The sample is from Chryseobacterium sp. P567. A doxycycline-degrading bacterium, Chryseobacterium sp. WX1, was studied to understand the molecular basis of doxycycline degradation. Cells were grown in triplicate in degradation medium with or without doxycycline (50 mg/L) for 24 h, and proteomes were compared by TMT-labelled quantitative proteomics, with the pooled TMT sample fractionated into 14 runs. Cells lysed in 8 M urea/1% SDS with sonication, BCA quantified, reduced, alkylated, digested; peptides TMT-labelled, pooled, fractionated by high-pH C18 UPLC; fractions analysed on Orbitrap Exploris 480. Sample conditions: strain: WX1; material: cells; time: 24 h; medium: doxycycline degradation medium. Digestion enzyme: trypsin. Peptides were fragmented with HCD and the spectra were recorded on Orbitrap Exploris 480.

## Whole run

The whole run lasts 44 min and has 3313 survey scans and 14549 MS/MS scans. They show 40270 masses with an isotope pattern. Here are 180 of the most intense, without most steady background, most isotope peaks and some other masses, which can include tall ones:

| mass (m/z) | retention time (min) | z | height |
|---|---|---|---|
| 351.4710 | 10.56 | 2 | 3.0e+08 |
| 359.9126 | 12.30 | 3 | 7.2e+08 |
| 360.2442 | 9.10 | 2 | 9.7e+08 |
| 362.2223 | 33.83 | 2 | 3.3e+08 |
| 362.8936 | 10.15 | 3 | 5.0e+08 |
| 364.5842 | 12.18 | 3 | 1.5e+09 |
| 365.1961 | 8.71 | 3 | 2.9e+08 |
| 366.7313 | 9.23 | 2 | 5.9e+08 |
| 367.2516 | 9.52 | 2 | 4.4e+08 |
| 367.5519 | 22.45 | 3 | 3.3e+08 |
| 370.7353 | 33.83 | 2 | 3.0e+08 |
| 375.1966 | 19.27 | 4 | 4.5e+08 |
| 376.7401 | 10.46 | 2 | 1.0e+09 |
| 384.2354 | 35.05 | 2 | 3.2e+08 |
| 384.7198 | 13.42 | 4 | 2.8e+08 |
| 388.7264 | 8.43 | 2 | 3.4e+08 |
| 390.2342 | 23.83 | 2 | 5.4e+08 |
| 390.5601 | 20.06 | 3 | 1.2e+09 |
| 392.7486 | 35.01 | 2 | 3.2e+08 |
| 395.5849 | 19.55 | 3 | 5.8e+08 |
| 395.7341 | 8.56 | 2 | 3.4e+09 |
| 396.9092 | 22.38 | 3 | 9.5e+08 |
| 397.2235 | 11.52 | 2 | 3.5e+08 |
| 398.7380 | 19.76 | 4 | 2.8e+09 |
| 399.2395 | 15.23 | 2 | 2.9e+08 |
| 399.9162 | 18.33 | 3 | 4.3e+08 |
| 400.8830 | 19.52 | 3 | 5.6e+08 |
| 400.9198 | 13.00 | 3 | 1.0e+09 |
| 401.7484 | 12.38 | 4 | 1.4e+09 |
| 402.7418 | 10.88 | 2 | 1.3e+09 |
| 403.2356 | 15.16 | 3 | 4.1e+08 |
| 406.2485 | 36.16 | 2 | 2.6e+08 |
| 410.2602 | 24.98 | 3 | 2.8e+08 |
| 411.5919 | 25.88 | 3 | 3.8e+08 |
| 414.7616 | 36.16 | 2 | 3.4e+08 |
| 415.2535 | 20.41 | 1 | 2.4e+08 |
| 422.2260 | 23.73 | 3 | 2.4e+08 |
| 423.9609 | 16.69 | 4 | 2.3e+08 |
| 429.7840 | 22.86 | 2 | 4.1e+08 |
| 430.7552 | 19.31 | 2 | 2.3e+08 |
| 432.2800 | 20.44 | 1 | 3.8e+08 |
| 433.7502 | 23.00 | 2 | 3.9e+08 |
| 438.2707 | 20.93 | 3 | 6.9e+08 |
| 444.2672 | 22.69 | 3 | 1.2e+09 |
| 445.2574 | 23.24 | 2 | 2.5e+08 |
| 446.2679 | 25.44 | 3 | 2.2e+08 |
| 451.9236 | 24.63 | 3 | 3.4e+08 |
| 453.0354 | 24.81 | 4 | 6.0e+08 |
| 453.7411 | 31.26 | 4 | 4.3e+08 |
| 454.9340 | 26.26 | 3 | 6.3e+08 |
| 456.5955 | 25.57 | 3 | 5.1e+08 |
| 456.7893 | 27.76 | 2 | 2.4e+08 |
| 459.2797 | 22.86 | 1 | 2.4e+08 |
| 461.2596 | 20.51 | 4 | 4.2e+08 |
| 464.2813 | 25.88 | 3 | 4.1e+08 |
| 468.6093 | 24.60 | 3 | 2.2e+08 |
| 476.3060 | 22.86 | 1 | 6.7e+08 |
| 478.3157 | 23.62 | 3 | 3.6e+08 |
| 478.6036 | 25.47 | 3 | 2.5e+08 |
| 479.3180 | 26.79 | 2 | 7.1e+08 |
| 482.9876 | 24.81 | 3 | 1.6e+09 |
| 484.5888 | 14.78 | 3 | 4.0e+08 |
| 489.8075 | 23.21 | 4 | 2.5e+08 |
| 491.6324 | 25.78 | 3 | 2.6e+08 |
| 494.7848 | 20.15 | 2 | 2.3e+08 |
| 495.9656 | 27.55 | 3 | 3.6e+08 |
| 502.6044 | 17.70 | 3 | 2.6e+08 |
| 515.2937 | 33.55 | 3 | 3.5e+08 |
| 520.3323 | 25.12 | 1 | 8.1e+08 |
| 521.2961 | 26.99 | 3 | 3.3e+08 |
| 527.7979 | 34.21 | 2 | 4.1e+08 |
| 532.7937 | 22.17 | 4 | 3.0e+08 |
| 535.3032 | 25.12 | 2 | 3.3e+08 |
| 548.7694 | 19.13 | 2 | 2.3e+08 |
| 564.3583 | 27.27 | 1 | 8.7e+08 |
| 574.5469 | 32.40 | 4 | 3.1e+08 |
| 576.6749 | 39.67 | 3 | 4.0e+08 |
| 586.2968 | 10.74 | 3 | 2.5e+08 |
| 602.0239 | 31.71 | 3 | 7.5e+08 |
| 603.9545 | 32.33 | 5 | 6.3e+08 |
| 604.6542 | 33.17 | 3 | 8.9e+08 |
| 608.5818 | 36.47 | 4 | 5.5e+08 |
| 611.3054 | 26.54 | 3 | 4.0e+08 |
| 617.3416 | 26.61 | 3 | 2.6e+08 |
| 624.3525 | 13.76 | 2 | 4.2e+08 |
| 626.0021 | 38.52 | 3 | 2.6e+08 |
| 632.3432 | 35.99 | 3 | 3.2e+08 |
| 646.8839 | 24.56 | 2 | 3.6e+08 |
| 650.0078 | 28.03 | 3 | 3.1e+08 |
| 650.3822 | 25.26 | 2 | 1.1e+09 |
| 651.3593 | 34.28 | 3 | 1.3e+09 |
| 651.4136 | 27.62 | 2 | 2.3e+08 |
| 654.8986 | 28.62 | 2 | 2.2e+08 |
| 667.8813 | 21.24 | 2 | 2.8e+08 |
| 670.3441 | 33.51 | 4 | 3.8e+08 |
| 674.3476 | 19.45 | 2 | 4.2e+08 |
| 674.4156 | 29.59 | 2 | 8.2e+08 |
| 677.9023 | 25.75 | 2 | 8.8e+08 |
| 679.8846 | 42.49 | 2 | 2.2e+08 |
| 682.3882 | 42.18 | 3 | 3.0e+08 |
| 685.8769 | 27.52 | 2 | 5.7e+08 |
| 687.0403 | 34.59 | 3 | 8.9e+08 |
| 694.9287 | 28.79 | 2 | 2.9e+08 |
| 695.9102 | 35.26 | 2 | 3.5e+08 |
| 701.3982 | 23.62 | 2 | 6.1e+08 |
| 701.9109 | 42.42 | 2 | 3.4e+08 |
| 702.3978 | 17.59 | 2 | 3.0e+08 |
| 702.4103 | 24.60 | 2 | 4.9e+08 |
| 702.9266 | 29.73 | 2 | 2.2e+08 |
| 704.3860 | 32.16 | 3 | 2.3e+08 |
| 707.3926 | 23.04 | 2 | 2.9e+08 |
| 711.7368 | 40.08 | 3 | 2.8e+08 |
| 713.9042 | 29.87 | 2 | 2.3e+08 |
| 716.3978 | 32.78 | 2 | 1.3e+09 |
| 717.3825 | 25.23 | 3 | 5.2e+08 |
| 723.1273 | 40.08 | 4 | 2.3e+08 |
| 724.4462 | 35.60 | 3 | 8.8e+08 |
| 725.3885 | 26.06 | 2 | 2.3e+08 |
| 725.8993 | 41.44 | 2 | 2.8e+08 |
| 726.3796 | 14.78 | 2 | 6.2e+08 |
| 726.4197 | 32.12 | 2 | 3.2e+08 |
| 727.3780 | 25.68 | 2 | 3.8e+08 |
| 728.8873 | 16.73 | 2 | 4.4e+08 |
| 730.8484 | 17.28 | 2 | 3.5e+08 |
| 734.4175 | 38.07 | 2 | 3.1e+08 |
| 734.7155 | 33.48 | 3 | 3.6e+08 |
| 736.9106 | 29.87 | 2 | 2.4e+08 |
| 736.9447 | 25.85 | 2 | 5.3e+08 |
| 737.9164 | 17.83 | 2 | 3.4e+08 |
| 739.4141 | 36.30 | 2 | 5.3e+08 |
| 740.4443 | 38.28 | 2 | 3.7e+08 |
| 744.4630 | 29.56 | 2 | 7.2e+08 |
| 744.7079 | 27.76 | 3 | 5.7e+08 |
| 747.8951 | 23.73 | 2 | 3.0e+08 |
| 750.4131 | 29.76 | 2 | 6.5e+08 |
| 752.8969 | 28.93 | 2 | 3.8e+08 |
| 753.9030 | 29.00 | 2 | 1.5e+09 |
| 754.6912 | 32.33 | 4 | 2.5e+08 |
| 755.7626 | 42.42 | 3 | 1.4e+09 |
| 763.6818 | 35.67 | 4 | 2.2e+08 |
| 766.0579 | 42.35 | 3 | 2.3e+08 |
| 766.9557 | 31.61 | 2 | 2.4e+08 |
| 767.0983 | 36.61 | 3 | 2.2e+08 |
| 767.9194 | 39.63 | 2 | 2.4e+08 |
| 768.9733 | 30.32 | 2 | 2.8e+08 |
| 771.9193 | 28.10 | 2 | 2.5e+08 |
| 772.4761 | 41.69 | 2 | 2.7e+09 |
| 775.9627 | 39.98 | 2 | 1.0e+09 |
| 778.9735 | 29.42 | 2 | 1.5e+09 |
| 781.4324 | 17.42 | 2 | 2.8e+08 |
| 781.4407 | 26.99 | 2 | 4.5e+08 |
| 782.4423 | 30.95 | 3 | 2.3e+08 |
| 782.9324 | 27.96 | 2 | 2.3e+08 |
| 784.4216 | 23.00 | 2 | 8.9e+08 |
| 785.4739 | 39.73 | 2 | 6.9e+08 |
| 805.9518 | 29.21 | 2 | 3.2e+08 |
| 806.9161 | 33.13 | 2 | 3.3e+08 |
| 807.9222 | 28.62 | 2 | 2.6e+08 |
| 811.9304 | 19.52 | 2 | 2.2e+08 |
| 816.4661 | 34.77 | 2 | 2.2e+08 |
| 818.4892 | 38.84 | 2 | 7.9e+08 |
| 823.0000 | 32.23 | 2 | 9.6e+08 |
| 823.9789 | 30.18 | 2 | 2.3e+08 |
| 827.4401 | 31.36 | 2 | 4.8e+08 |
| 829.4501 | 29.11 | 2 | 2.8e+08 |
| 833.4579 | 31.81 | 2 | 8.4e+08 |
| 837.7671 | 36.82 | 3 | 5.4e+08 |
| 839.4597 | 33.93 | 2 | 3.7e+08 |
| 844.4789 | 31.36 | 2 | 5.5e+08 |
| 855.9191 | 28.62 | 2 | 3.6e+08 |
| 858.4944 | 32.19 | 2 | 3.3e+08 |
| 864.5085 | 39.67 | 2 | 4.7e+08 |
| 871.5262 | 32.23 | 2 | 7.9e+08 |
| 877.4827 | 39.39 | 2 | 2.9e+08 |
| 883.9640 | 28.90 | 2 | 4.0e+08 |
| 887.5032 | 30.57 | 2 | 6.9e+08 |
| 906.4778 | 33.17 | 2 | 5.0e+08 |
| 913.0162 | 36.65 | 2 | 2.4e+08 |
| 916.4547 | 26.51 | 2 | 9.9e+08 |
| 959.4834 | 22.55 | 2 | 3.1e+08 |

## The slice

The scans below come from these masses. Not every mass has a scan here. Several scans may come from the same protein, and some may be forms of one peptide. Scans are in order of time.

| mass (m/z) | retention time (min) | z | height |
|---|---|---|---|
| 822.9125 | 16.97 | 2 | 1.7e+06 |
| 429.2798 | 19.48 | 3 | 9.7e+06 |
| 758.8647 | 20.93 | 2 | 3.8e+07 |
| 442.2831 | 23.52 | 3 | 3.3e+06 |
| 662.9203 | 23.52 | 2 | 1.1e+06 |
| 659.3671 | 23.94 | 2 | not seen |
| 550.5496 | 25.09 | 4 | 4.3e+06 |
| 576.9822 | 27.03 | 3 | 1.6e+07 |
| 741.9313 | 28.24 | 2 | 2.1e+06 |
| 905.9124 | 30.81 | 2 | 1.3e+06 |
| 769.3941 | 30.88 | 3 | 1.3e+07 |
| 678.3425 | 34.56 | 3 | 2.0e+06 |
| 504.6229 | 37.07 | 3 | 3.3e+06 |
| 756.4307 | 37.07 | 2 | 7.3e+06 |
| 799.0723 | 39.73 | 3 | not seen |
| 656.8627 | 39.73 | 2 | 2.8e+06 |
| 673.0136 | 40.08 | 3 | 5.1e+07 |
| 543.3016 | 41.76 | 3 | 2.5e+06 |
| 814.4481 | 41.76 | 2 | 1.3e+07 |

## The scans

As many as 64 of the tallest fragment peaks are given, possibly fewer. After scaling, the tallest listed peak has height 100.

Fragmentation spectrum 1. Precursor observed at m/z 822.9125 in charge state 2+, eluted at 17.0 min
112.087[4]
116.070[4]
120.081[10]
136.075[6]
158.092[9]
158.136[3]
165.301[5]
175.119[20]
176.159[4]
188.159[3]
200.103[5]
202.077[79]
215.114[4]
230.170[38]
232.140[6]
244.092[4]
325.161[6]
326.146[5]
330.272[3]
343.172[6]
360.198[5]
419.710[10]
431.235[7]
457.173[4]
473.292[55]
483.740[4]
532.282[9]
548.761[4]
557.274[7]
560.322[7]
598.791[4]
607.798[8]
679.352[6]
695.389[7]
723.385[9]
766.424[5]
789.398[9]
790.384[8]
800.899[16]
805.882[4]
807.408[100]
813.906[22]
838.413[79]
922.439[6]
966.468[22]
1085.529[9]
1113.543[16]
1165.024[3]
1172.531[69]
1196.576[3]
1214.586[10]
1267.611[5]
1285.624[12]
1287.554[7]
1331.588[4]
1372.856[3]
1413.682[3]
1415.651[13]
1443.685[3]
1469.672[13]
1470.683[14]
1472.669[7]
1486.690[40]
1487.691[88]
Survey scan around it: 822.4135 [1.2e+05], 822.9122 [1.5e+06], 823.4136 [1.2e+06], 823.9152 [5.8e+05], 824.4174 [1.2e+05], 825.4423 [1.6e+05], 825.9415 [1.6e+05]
Peptide call: K[+229.1629]DSYDQFTAQGR (more likely than not) / [+229.1629]-KDSYDQFTAQGR (less likely)
Same sequence; the site is what is uncertain.
Protein: GatB/YqeY domain-containing protein (EU348_19545, A0A411DSA0, Chryseobacterium indologenes)
Peak assignments under the best match: 112.09: imm R-NH3; 120.08: imm F; 136.08: imm Y; 158.09: y1-NH3; 175.12: y1; 200.10: int. AQ; 215.11: y2-NH3; 230.17: intact tag; 232.14: y2; 244.09: int. DQ; 330.27: a1; 343.17: y3-NH3; 360.20: y3; 431.24: y4; 473.29: b2; 483.74: b6++; 532.28: y5; 548.76: b7-NH3++; 557.27: b7++; 560.32: b3; 598.79: b8-H2O++; 607.80: b8++; 679.35: y6; 695.39: a4; 723.39: b4; 789.40: y7-H2O; 790.38: y7-NH3; 807.41: y7; 813.91: precursor-H2O++; 838.41: b5; 922.44: y8; 966.47: b6; 1113.54: b7; 1172.53: y10; 1196.58: b8-H2O; 1214.59: b8; 1267.61: b9-H2O; 1285.62: b9; 1287.55: y11; 1413.68: b10

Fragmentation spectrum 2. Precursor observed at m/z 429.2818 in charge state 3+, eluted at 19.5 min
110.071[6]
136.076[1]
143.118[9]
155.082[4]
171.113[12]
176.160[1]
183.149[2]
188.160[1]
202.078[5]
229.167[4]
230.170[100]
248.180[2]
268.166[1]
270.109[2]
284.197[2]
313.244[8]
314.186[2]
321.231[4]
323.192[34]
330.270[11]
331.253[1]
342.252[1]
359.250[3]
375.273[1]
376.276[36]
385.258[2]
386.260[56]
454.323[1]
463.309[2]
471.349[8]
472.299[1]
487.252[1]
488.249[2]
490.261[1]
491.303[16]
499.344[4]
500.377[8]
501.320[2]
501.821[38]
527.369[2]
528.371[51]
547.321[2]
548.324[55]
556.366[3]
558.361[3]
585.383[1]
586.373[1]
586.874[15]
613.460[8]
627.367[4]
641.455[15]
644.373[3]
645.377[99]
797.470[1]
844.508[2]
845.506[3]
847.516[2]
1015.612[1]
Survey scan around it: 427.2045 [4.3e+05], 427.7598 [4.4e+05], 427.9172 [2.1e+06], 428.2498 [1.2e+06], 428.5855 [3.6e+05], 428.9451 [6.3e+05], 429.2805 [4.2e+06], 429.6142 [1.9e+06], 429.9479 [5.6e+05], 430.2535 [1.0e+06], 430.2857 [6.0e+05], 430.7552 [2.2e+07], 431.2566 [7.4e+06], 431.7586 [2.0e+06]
Peptide call: LGIK[+229.1629]PGDK[+229.1629] (highly likely)
Protein: Long-chain fatty acid--CoA ligase (EU348_08450, A0A411DLF2, Chryseobacterium indologenes)
Peak assignments: 143.12: a2; 155.08: int. PG; 171.11: b2; 230.17: intact tag; 270.11: int. PGD; 284.20: b3; 314.19: y4-H2O++; 321.23: b4++; 323.19: y4++; 359.25: y1-NH3; 376.28: y1; 471.35: int. IK[+229.1629]; 491.30: y2; 501.82: y5++; 528.37: int. GIK[+229.1629]; 548.32: y3; 558.36: y6++; 586.87: y7++; 613.46: a4; 627.37: y4-H2O; 641.46: b4; 645.38: y4

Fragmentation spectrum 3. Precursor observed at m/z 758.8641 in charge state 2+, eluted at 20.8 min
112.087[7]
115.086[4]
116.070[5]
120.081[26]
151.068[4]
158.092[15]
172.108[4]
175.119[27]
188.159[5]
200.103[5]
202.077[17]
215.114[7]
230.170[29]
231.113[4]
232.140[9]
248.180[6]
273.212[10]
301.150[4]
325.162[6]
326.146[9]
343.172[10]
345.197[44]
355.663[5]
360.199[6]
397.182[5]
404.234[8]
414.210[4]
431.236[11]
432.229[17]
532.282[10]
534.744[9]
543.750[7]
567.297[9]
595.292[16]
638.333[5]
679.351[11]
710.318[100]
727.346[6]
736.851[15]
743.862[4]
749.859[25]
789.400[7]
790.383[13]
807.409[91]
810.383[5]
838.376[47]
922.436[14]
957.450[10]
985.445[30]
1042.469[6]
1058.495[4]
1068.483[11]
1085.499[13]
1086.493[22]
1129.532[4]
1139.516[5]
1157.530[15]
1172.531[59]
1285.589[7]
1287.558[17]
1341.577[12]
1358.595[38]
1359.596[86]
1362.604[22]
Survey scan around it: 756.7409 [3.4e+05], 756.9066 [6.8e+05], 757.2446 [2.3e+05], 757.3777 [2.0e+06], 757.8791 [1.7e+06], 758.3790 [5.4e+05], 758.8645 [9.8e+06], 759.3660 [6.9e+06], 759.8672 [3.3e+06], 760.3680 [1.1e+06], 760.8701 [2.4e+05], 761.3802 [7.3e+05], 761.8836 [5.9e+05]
Peptide call: [+229.1629]-DSYDQFTAQGR (almost certain)
Protein: GatB/YqeY domain-containing protein (EU348_19545, A0A411DSA0, Chryseobacterium indologenes)
Peak assignments: 112.09: imm R-NH3; 120.08: imm F; 158.09: y1-NH3; 172.11: int. AQ-CO; 175.12: y1; 200.10: int. AQ; 215.11: y2-NH3; 230.17: intact tag; 232.14: y2; 301.15: int. TAQ; 343.17: y3-NH3; 345.20: b1; 360.20: y3; 404.23: a2; 414.21: y4-NH3; 431.24: y4; 432.23: b2; 532.28: y5; 534.74: y9-NH3++; 567.30: a3; 595.29: b3; 679.35: y6; 710.32: b4; 749.86: precursor-H2O++; 789.40: y7-H2O; 790.38: y7-NH3; 807.41: y7; 810.38: a5; 838.38: b5; 922.44: y8; 957.45: a6; 985.45: b6; 1058.50: a7; 1068.48: b7-H2O; 1085.50: y9; 1086.49: b7; 1129.53: a8; 1139.52: b8-H2O; 1157.53: b8; 1172.53: y10; 1285.59: b9

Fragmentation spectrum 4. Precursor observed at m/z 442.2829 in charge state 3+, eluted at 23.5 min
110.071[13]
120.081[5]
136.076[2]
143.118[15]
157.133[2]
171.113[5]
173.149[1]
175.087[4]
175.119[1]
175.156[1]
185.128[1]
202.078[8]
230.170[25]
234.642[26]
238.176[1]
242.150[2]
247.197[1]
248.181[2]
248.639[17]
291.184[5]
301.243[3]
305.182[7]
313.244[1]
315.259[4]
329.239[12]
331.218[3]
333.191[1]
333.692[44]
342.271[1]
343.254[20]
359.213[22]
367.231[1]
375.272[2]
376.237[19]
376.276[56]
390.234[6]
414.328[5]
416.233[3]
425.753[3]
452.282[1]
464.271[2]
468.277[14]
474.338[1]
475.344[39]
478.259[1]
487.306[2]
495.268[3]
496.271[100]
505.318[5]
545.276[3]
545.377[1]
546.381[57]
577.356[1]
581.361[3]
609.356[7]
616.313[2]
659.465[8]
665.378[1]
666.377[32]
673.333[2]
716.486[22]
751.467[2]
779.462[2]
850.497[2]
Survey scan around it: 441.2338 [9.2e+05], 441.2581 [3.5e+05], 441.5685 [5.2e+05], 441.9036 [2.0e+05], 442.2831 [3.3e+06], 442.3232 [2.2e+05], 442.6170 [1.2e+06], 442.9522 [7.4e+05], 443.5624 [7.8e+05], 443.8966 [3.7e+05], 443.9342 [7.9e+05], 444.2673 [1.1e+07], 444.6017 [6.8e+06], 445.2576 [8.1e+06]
Peptide call: [+229.1629]-EHIGIAVK[+229.1629] (almost certain)
Protein: Methylmalonyl-CoA epimerase (mce, A0A411DPK9, Chryseobacterium indologenes)
Peak assignments: 110.07: imm H; 143.12: int. IG-CO; 157.13: int. IA-CO; 171.11: int. IG; 185.13: int. IA; 230.17: intact tag; 238.18: y2++; 242.15: int. GIA; 248.64: b2++; 305.18: b3++; 331.22: a1; 333.69: b4++; 359.21: b1; 376.28: y1; 390.23: b5++; 425.75: b6++; 468.28: a2; 475.34: y2; 478.26: b2-H2O; 496.27: b2; 546.38: y3; 581.36: a3; 609.36: b3; 659.47: y4; 666.38: b4; 716.49: y5; 751.47: a5; 779.46: b5; 850.50: b6

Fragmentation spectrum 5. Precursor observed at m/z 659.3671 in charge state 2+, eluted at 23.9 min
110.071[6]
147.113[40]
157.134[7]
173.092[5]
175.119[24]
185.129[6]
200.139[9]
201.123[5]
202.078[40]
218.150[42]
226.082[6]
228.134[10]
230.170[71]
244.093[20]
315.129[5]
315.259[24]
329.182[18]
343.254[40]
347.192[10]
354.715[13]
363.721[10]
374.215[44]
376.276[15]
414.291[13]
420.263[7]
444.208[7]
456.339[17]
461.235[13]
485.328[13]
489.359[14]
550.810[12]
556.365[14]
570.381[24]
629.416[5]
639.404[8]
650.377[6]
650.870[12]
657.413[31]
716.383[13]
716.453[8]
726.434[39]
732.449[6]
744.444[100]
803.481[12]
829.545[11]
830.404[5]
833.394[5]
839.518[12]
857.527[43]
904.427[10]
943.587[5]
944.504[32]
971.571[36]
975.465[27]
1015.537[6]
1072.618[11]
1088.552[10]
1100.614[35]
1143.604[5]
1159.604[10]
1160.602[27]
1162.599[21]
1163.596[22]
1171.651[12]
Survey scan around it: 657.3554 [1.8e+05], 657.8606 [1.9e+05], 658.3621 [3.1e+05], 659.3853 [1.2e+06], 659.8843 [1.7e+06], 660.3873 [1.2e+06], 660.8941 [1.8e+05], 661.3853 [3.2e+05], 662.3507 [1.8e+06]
Peptide call: [+229.1629]-LAAAC[+57.0215]LDAQR (highly likely)
Protein: Acyl-CoA dehydrogenase (EU348_21935, A0A411DTL8, Chryseobacterium indologenes)
Peak assignments: 175.12: y1; 230.17: intact tag; 315.13: int. DAQ; 315.26: a1; 343.25: b1; 374.22: y3; 414.29: b2; 444.21: y8-NH3++; 485.33: b3; 556.37: b4; 833.39: y7; 904.43: y8; 944.50: b7; 975.47: y9; 1015.54: b8; 1143.60: b9

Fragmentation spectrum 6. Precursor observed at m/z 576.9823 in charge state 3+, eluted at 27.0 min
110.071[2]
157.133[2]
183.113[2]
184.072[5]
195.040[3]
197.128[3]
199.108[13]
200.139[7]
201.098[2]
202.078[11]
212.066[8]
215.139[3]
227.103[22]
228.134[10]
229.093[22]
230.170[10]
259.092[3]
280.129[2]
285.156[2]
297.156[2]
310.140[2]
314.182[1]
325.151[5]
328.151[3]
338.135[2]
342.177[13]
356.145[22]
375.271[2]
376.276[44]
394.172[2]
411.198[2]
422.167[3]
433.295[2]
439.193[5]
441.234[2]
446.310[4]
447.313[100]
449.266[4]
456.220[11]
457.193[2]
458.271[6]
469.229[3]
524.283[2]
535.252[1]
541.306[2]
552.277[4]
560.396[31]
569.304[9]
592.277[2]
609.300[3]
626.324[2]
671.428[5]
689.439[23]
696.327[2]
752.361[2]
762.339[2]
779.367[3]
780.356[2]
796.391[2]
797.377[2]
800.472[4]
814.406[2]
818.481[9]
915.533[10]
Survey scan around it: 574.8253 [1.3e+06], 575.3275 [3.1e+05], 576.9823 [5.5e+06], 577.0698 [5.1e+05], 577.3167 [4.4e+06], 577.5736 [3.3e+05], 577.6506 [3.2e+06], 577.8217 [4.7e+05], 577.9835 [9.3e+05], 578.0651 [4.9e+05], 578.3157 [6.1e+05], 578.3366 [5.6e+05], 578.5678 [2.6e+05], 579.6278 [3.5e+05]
Peptide call: NNLNLGSTPEEIAK[+229.1629] (almost certain)
Protein: Long-chain fatty acid--CoA ligase (EU348_08450, A0A411DLF2, Chryseobacterium indologenes)
Peak assignments: 199.11: int. TP; 200.14: int. NL-CO; 201.10: a2; 212.07: b2-NH3; 227.10: int. PE; 228.13: int. NL; 229.09: b2; 230.17: intact tag; 259.09: int. EE; 285.16: int. NLG; 310.14: int. TPE-H2O; 314.18: a3; 325.15: b3-NH3; 328.15: int. TPE; 338.14: int. PEE-H2O; 342.18: b3; 356.15: int. PEE; 376.28: y1; 439.19: b4-NH3; 447.31: y2; 449.27: y6-H2O++; 456.22: b4; 457.19: int. TPEE; 458.27: y6++; 469.23: int. PEEI; 541.31: a5; 552.28: b5-NH3; 560.40: y3; 569.30: b5; 609.30: b6-NH3; 626.32: b6; 671.43: y4-H2O; 689.44: y4; 696.33: b7-NH3; 796.39: b8-H2O; 797.38: b8-NH3; 800.47: y5-H2O; 814.41: b8; 818.48: y5; 915.53: y6

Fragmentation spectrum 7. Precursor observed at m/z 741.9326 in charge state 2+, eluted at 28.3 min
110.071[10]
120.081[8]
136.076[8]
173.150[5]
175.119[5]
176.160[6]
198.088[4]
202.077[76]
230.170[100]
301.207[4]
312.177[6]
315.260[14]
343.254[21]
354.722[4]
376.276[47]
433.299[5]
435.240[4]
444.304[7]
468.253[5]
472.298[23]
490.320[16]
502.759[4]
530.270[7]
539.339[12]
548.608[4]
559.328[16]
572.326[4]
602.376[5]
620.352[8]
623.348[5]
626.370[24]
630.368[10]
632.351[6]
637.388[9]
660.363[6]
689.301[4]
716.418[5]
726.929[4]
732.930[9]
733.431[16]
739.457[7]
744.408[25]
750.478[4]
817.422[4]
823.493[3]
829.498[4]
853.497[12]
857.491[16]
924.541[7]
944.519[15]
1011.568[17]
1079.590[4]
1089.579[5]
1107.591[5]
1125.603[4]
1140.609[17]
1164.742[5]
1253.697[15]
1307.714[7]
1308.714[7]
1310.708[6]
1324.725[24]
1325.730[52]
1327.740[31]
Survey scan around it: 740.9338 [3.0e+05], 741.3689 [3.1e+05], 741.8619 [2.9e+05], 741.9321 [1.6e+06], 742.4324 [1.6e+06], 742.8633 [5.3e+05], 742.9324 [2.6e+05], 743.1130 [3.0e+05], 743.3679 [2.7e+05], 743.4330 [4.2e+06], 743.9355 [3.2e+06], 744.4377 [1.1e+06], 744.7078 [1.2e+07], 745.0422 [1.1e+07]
Peptide call: [+229.1629]-LESANLSYK[+229.1629] (almost certain)
Protein: NADP-dependent malic enzyme (EU348_20275, A0A411DSP2, Chryseobacterium indologenes)
Peak assignments: 136.08: imm Y; 230.17: intact tag; 315.26: a1; 343.25: b1; 376.28: y1; 444.30: a2; 472.30: b2; 539.34: y2; 559.33: b3; 626.37: y3; 630.37: b4; 716.42: a5; 732.93: precursor-H2O++; 733.43: precursor-H2O++ iso1; 739.46: y4; 744.41: b5; 829.50: a6; 853.50: y5; 857.49: b6; 924.54: y6; 944.52: b7; 1011.57: y7; 1079.59: a8; 1089.58: b8-H2O; 1107.59: b8; 1140.61: y8

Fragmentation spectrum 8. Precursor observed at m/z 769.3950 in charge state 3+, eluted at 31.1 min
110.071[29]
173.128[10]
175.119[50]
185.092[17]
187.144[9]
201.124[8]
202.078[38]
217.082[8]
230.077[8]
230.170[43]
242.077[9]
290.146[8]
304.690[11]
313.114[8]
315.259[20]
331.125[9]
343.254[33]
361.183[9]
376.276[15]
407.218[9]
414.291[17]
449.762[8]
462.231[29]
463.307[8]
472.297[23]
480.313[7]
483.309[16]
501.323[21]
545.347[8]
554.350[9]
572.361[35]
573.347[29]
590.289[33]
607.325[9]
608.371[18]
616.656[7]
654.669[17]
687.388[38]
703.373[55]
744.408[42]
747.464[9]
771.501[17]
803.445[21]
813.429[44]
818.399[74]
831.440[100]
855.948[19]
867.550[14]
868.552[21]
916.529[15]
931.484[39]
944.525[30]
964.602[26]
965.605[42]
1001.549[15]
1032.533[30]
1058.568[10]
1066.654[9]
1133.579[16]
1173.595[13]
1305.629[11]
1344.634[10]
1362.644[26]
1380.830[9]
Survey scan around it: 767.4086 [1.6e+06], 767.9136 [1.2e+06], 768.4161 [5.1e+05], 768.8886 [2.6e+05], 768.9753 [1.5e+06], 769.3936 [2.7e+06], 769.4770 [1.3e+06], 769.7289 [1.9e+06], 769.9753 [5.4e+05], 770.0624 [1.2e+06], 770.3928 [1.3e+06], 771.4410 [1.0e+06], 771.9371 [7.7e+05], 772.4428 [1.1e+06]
Peptide call: [+229.1629]-IASAN[+0.9840]GSIGGDTTLDIQTADR (almost certain)
Protein: T9SS type A sorting domain-containing protein (EU348_09295, A0A411DLX3, Chryseobacterium indologenes)
Peak assignments: 173.13: int. SI-CO; 175.12: y1; 201.12: int. SI; 217.08: int. DT; 230.08: int. GGD; 230.17: intact tag; 290.15: y2; 315.26: a1; 331.13: int. SAN[+0.9840]G; 343.25: b1; 361.18: y3; 414.29: b2; 462.23: y4; 483.31: b3-H2O; 501.32: b3; 554.35: b4-H2O; 572.36: b4; 590.29: y5; 687.39: b5; 703.37: y6; 744.41: b6; 803.45: a7; 813.43: b7-H2O; 818.40: y7; 831.44: b7; 916.53: a8; 931.48: y8; 944.53: b8; 1001.55: b9; 1032.53: y9; 1058.57: b10; 1133.58: y10; 1173.60: b11; 1305.63: y12; 1344.63: y13-H2O; 1362.64: y13

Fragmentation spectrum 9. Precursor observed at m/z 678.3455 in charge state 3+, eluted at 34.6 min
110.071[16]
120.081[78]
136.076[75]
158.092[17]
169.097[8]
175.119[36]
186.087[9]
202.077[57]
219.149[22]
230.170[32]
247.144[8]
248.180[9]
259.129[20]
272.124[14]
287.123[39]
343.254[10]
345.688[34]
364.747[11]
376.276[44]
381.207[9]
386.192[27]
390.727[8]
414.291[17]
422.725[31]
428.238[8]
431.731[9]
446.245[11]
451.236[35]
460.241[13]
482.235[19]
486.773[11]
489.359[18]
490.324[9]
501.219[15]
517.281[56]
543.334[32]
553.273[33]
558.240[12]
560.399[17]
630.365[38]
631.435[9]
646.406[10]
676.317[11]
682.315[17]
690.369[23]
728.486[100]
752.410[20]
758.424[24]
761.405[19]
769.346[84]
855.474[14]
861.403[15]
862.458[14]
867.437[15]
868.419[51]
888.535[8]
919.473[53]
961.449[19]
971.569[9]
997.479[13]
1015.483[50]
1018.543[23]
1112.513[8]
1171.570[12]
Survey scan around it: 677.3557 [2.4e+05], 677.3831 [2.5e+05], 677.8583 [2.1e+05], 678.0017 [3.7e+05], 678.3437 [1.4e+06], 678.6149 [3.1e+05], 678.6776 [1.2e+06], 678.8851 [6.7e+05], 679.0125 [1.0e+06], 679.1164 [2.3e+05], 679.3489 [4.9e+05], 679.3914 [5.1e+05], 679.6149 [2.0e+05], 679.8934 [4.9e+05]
Peptide call: [+229.1629]-IAEM[+15.9949]ATGVFVSEAGSYR (about even) / [+229.1629]-LAEM[+15.9949]ATGVFVSEAGSYR (about even)
The I/L forms fit the peaks equally well.
Protein: Acyl-CoA dehydrogenase (EU348_21935, A0A411DTL8, Chryseobacterium indologenes)
Peak assignments under the best match: 120.08: imm F; 136.08: imm Y; 158.09: y1-NH3; 175.12: y1; 219.15: int. VF-CO; 230.17: intact tag; 247.14: int. VF; 343.25: b1; 414.29: b2; 482.24: y4; 543.33: b3; 553.27: y5; 682.32: y6; 690.37: b4; 761.41: b5; 769.35: y7; 855.47: b7-CH4SO; 862.46: b6; 868.42: y8; 919.47: b7; 997.48: y9-H2O; 1015.48: y9; 1018.54: b8; 1171.57: y11

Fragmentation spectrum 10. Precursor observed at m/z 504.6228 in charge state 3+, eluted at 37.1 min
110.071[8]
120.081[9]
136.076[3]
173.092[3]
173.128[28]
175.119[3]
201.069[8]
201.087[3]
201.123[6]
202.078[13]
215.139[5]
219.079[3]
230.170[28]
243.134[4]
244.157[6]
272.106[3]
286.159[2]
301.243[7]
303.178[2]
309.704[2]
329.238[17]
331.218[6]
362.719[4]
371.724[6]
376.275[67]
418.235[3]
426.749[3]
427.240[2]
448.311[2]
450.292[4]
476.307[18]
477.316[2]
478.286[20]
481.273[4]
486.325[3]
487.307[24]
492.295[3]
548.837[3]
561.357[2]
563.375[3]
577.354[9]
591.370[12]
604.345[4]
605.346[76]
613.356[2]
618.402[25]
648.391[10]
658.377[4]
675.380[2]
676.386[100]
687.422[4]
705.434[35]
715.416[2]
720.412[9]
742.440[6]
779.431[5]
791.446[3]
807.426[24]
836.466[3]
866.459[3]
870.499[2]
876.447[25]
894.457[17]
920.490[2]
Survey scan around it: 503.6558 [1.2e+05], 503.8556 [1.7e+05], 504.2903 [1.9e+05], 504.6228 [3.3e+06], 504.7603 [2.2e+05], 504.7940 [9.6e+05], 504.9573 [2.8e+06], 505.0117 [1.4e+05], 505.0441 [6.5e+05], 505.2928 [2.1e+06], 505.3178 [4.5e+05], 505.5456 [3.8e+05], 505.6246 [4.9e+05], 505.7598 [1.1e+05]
Peptide call: [+229.1629]-VFEAMSLEK[+229.1629] (almost certain)
Protein: Spore protein YkvP/CgeB glycosyl transferase-like domain-containing protein (EU348_01750, A0A411DHW5, Chryseobacterium indologenes)
Peak assignments: 120.08: imm F; 173.09: int. EA-CO; 173.13: int. SL-CO; 201.07: int. MS-H2O; 201.09: int. EA; 201.12: int. SL; 215.14: int. LE-CO; 219.08: int. MS; 230.17: intact tag; 243.13: int. LE; 244.16: y2-H2O++; 301.24: a1; 303.18: y6+++; 309.70: y3++; 329.24: b1; 376.28: y1; 448.31: a2; 476.31: b2; 487.31: y2-H2O; 577.35: a3; 605.35: b3; 618.40: y3; 648.39: a4; 658.38: b4-H2O; 676.39: b4; 687.42: y4-H2O; 705.43: y4; 779.43: a5; 807.43: b5; 836.47: y5; 866.46: a6; 876.45: b6-H2O; 894.46: b6

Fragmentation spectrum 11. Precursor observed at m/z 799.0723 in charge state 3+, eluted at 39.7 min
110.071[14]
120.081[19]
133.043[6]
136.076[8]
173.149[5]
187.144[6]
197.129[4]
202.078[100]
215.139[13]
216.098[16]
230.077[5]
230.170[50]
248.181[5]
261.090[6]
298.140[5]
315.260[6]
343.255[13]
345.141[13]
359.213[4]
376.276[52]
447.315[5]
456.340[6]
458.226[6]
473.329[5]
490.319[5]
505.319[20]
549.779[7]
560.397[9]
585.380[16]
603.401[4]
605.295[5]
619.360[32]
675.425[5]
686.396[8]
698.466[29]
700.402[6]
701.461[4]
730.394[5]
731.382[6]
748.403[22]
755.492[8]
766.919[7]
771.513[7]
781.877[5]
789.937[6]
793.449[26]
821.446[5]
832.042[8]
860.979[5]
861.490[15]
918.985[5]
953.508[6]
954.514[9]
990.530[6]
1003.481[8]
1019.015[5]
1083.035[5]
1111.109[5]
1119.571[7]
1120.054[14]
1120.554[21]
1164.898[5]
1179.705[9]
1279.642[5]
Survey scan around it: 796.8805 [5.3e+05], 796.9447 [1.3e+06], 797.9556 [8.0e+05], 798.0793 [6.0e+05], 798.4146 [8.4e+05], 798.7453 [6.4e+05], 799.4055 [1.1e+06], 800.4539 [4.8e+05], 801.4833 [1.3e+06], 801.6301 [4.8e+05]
Peptide call: SQELFNQGVISAMELENEK[+229.1629] (almost certain)
Protein: HlyD family efflux transporter periplasmic adaptor subunit (EU348_20230, A0A411DSM0, Chryseobacterium indologenes)
Peak assignments: 120.08: imm F; 216.10: b2; 230.17: intact tag; 345.14: b3; 376.28: y1; 458.23: b4; 505.32: y2; 605.30: b5; 619.36: y3; 730.39: y4-H2O; 731.38: y4-NH3; 748.40: y4; 861.49: y5; 990.53: y6; 1003.48: b9; 1279.64: y9

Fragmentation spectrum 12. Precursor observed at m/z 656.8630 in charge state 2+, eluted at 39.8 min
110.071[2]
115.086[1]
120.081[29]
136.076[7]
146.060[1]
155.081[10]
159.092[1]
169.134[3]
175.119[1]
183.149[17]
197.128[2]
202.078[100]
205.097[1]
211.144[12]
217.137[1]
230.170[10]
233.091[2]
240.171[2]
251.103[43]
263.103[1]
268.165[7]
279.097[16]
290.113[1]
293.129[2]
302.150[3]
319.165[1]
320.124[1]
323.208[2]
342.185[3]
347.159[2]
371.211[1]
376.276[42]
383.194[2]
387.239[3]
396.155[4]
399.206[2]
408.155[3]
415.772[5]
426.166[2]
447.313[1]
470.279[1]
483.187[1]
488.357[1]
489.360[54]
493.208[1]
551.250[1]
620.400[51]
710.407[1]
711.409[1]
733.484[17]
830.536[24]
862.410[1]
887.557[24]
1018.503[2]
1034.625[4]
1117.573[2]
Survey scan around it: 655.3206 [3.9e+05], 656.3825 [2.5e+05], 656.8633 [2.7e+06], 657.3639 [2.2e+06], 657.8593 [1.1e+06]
Peptide call: DYFGPLMLK[+229.1629] (almost certain)
Protein: NADP-dependent malic enzyme (EU348_20275, A0A411DSP2, Chryseobacterium indologenes)
Peak assignments: 120.08: imm F; 136.08: imm Y; 155.08: int. GP; 183.15: int. PL-CO; 205.10: int. FG; 211.14: int. PL; 230.17: intact tag; 251.10: a2; 268.17: int. GPL; 279.10: b2; 302.15: int. FGP; 342.19: int. PLM; 376.28: y1; 399.21: int. GPLM; 408.16: b3-H2O; 415.77: y5++; 426.17: b3; 483.19: b4; 489.36: y2; 620.40: y3; 733.48: y4; 830.54: y5; 887.56: y6; 1034.63: y7

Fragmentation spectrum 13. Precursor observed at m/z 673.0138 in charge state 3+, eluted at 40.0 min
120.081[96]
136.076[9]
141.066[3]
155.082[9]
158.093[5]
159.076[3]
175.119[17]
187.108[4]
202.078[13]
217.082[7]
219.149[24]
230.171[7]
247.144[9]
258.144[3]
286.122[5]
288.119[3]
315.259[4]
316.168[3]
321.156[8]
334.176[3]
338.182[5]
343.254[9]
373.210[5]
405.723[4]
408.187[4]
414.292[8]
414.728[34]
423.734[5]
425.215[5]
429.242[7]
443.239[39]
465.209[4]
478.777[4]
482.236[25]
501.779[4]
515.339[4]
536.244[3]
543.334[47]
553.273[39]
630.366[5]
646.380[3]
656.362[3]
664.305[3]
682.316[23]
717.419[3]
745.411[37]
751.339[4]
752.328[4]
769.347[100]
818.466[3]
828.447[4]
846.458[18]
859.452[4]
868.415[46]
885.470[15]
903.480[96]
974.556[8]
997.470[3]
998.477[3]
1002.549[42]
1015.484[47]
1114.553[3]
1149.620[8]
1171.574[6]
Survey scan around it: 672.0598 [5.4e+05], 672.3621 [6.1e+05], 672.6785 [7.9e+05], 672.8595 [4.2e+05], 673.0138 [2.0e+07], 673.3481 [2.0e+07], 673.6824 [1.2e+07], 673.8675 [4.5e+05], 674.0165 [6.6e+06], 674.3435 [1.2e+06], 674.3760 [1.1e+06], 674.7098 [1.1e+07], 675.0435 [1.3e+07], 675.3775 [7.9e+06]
Peptide call: [+229.1629]-IAEMATGVFVSEAGSYR (about even) / [+229.1629]-LAEMATGVFVSEAGSYR (about even)
The I/L forms fit the peaks equally well.
Protein: Acyl-CoA dehydrogenase (EU348_21935, A0A411DTL8, Chryseobacterium indologenes)
Peak assignments under the best match: 120.08: imm F; 136.08: imm Y; 141.07: int. TG-H2O; 158.09: y1-NH3; 159.08: int. TG; 175.12: y1; 187.11: int. VS; 217.08: int. SE; 219.15: int. VF-CO; 230.17: intact tag; 247.14: int. VF; 258.14: int. TGV; 288.12: int. SEA; 315.26: a1; 316.17: int. FVS-H2O; 321.16: y2-NH3; 334.18: int. FVS; 338.18: y2; 343.25: b1; 408.19: y3-NH3; 414.29: b2; 425.22: y3; 465.21: y4-NH3; 482.24: y4; 515.34: a3; 536.24: y5-NH3; 543.33: b3; 553.27: y5; 656.36: b4-H2O; 664.31: y6-H2O; 682.32: y6; 717.42: a5; 745.41: b5; 751.34: y7-H2O; 752.33: y7-NH3; 769.35: y7; 818.47: a6; 828.45: b6-H2O; 846.46: b6; 868.42: y8; 885.47: b7-H2O; 903.48: b7; 974.56: a8; 997.47: y9-H2O; 998.48: y9-H2O iso1; 1002.55: b8; 1015.48: y9; 1114.55: y10; 1149.62: b9; 1171.57: y11

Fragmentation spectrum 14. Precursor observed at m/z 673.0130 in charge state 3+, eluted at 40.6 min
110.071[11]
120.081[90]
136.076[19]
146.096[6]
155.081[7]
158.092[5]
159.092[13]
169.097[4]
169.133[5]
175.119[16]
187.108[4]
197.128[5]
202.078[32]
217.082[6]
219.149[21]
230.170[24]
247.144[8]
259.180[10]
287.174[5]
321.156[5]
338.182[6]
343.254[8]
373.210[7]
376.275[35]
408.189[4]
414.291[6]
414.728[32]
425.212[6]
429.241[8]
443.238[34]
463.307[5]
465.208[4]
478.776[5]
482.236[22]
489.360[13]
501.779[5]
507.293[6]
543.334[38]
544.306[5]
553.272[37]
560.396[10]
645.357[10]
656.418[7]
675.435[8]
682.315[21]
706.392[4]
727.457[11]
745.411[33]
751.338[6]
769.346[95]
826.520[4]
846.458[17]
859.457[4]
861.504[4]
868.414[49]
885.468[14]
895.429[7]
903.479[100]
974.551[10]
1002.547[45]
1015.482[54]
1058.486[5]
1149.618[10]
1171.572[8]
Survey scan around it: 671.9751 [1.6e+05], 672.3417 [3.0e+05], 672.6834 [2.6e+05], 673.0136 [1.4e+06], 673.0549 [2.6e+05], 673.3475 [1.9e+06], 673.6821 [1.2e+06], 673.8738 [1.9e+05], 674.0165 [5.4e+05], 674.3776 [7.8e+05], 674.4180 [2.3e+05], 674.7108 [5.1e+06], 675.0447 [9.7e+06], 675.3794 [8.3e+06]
Peptide call: [+229.1629]-IAEMATGVFVSEAGSYR (about even) / [+229.1629]-LAEMATGVFVSEAGSYR (about even)
The I/L forms fit the peaks equally well.
Protein: Acyl-CoA dehydrogenase (EU348_21935, A0A411DTL8, Chryseobacterium indologenes)
Peak assignments under the best match: 120.08: imm F; 136.08: imm Y; 158.09: y1-NH3; 169.10: int. VS-H2O; 175.12: y1; 187.11: int. VS; 217.08: int. SE; 219.15: int. VF-CO; 230.17: intact tag; 247.14: int. VF; 321.16: y2-NH3; 338.18: y2; 343.25: b1; 408.19: y3-NH3; 414.29: b2; 425.21: y3; 465.21: y4-NH3; 482.24: y4; 543.33: b3; 553.27: y5; 682.32: y6; 745.41: b5; 751.34: y7-H2O; 769.35: y7; 846.46: b6; 868.41: y8; 885.47: b7-H2O; 903.48: b7; 974.55: a8; 1002.55: b8; 1015.48: y9; 1149.62: b9; 1171.57: y11

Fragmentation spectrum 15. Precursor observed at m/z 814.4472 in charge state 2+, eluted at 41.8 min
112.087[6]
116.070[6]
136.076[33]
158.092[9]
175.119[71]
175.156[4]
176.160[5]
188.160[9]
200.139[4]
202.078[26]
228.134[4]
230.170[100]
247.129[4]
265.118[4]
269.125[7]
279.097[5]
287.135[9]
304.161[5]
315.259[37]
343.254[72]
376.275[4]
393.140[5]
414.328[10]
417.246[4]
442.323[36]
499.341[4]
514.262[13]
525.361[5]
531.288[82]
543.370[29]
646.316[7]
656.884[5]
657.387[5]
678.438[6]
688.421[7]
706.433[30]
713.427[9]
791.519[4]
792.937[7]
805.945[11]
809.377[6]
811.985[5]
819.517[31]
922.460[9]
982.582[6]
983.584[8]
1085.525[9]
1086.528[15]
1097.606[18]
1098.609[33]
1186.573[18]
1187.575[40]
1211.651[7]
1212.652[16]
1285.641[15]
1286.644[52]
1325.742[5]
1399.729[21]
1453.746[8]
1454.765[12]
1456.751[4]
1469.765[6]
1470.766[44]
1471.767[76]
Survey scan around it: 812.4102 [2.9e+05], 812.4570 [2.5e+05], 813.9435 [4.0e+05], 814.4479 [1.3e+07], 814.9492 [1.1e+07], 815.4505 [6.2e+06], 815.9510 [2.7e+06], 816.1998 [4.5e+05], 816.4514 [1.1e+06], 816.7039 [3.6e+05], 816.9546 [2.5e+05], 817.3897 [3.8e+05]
Peptide call: [+229.1629]-LVTYLYDNLER (almost certain)
Protein: Spore protein YkvP/CgeB glycosyl transferase-like domain-containing protein (EU348_01750, A0A411DHW5, Chryseobacterium indologenes)
Peak assignments: 112.09: imm R-NH3; 136.08: imm Y; 158.09: y1-NH3; 175.12: y1; 200.14: int. NL-CO; 228.13: int. NL; 230.17: intact tag; 265.12: int. TY; 279.10: int. YD; 287.14: y2-NH3; 304.16: y2; 315.26: a1; 343.25: b1; 393.14: int. YDN; 414.33: a2; 417.25: y3; 442.32: b2; 514.26: y4-NH3; 525.36: b3-H2O; 531.29: y4; 543.37: b3; 646.32: y5; 678.44: a4; 688.42: b4-H2O; 706.43: b4; 791.52: a5; 809.38: y6; 819.52: b5; 922.46: y7; 982.58: b6; 1085.53: y8; 1097.61: b7; 1186.57: y9; 1211.65: b8; 1285.64: y10

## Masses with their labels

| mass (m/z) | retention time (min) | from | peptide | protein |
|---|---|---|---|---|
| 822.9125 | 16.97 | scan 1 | K[+229.1629]DSYDQFTAQGR (site uncertain) | GatB/YqeY domain-containing protein (A0A411DSA0) |
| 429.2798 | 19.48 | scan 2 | LGIK[+229.1629]PGDK[+229.1629] | Long-chain fatty acid--CoA ligase (A0A411DLF2) |
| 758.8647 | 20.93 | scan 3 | [+229.1629]-DSYDQFTAQGR | GatB/YqeY domain-containing protein (A0A411DSA0) |
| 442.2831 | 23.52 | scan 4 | [+229.1629]-EHIGIAVK[+229.1629] | mce |
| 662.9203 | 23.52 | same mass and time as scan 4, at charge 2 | [+229.1629]-EHIGIAVK[+229.1629] | mce |
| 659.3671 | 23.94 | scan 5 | [+229.1629]-LAAAC[+57.0215]LDAQR | Acyl-CoA dehydrogenase (A0A411DTL8) |
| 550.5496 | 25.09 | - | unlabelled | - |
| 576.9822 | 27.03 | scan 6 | NNLNLGSTPEEIAK[+229.1629] | Long-chain fatty acid--CoA ligase (A0A411DLF2) |
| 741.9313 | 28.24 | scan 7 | [+229.1629]-LESANLSYK[+229.1629] | NADP-dependent malic enzyme (A0A411DSP2) |
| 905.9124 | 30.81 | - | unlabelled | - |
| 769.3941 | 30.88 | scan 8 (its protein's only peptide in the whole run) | [+229.1629]-IASAN[+0.9840]GSIGGDTTLDIQTADR | T9SS type A sorting domain-containing protein (A0A411DLX3) (rests on one peptide) |
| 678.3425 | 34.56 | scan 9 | [+229.1629]-IAEM[+15.9949]ATGVFVSEAGSYR (I or L uncertain) | Acyl-CoA dehydrogenase (A0A411DTL8) |
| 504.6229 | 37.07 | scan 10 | [+229.1629]-VFEAMSLEK[+229.1629] | Spore protein YkvP/CgeB glycosyl transferase-like domain-containing protein (A0A411DHW5) |
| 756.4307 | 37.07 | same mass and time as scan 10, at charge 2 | [+229.1629]-VFEAMSLEK[+229.1629] | Spore protein YkvP/CgeB glycosyl transferase-like domain-containing protein (A0A411DHW5) |
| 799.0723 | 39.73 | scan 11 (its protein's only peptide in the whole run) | SQELFNQGVISAMELENEK[+229.1629] | HlyD family efflux transporter periplasmic adaptor subunit (A0A411DSM0) (rests on one peptide) |
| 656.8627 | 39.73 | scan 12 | DYFGPLMLK[+229.1629] | NADP-dependent malic enzyme (A0A411DSP2) |
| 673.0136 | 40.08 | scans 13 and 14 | [+229.1629]-IAEMATGVFVSEAGSYR (I or L uncertain) | Acyl-CoA dehydrogenase (A0A411DTL8) |
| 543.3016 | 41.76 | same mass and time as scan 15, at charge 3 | [+229.1629]-LVTYLYDNLER | Spore protein YkvP/CgeB glycosyl transferase-like domain-containing protein (A0A411DHW5) |
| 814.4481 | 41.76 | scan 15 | [+229.1629]-LVTYLYDNLER | Spore protein YkvP/CgeB glycosyl transferase-like domain-containing protein (A0A411DHW5) |

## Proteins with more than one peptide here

- Scans 1 and 3: 2 peptides of GatB/YqeY domain-containing protein (EU348_19545, A0A411DSA0, Chryseobacterium indologenes). These scans cover residues 62-73 of its 148 residues.
- Scans 2 and 6: 2 peptides of Long-chain fatty acid--CoA ligase (EU348_08450, A0A411DLF2, Chryseobacterium indologenes). These scans cover residues 53-60 and 510-523 of its 592 residues.
- Scans 5, 9, 13 and 14: 2 peptides of Acyl-CoA dehydrogenase (EU348_21935, A0A411DTL8, Chryseobacterium indologenes). These scans cover residues 270-279 and 309-325 of its 591 residues.
- Scans 7 and 12: 2 peptides of NADP-dependent malic enzyme (EU348_20275, A0A411DSP2, Chryseobacterium indologenes). These scans cover residues 540-548 and 702-710 of its 761 residues.
- Scans 10 and 15: 2 peptides of Spore protein YkvP/CgeB glycosyl transferase-like domain-containing protein (EU348_01750, A0A411DHW5, Chryseobacterium indologenes). These scans cover residues 103-113 and 254-262 of its 328 residues.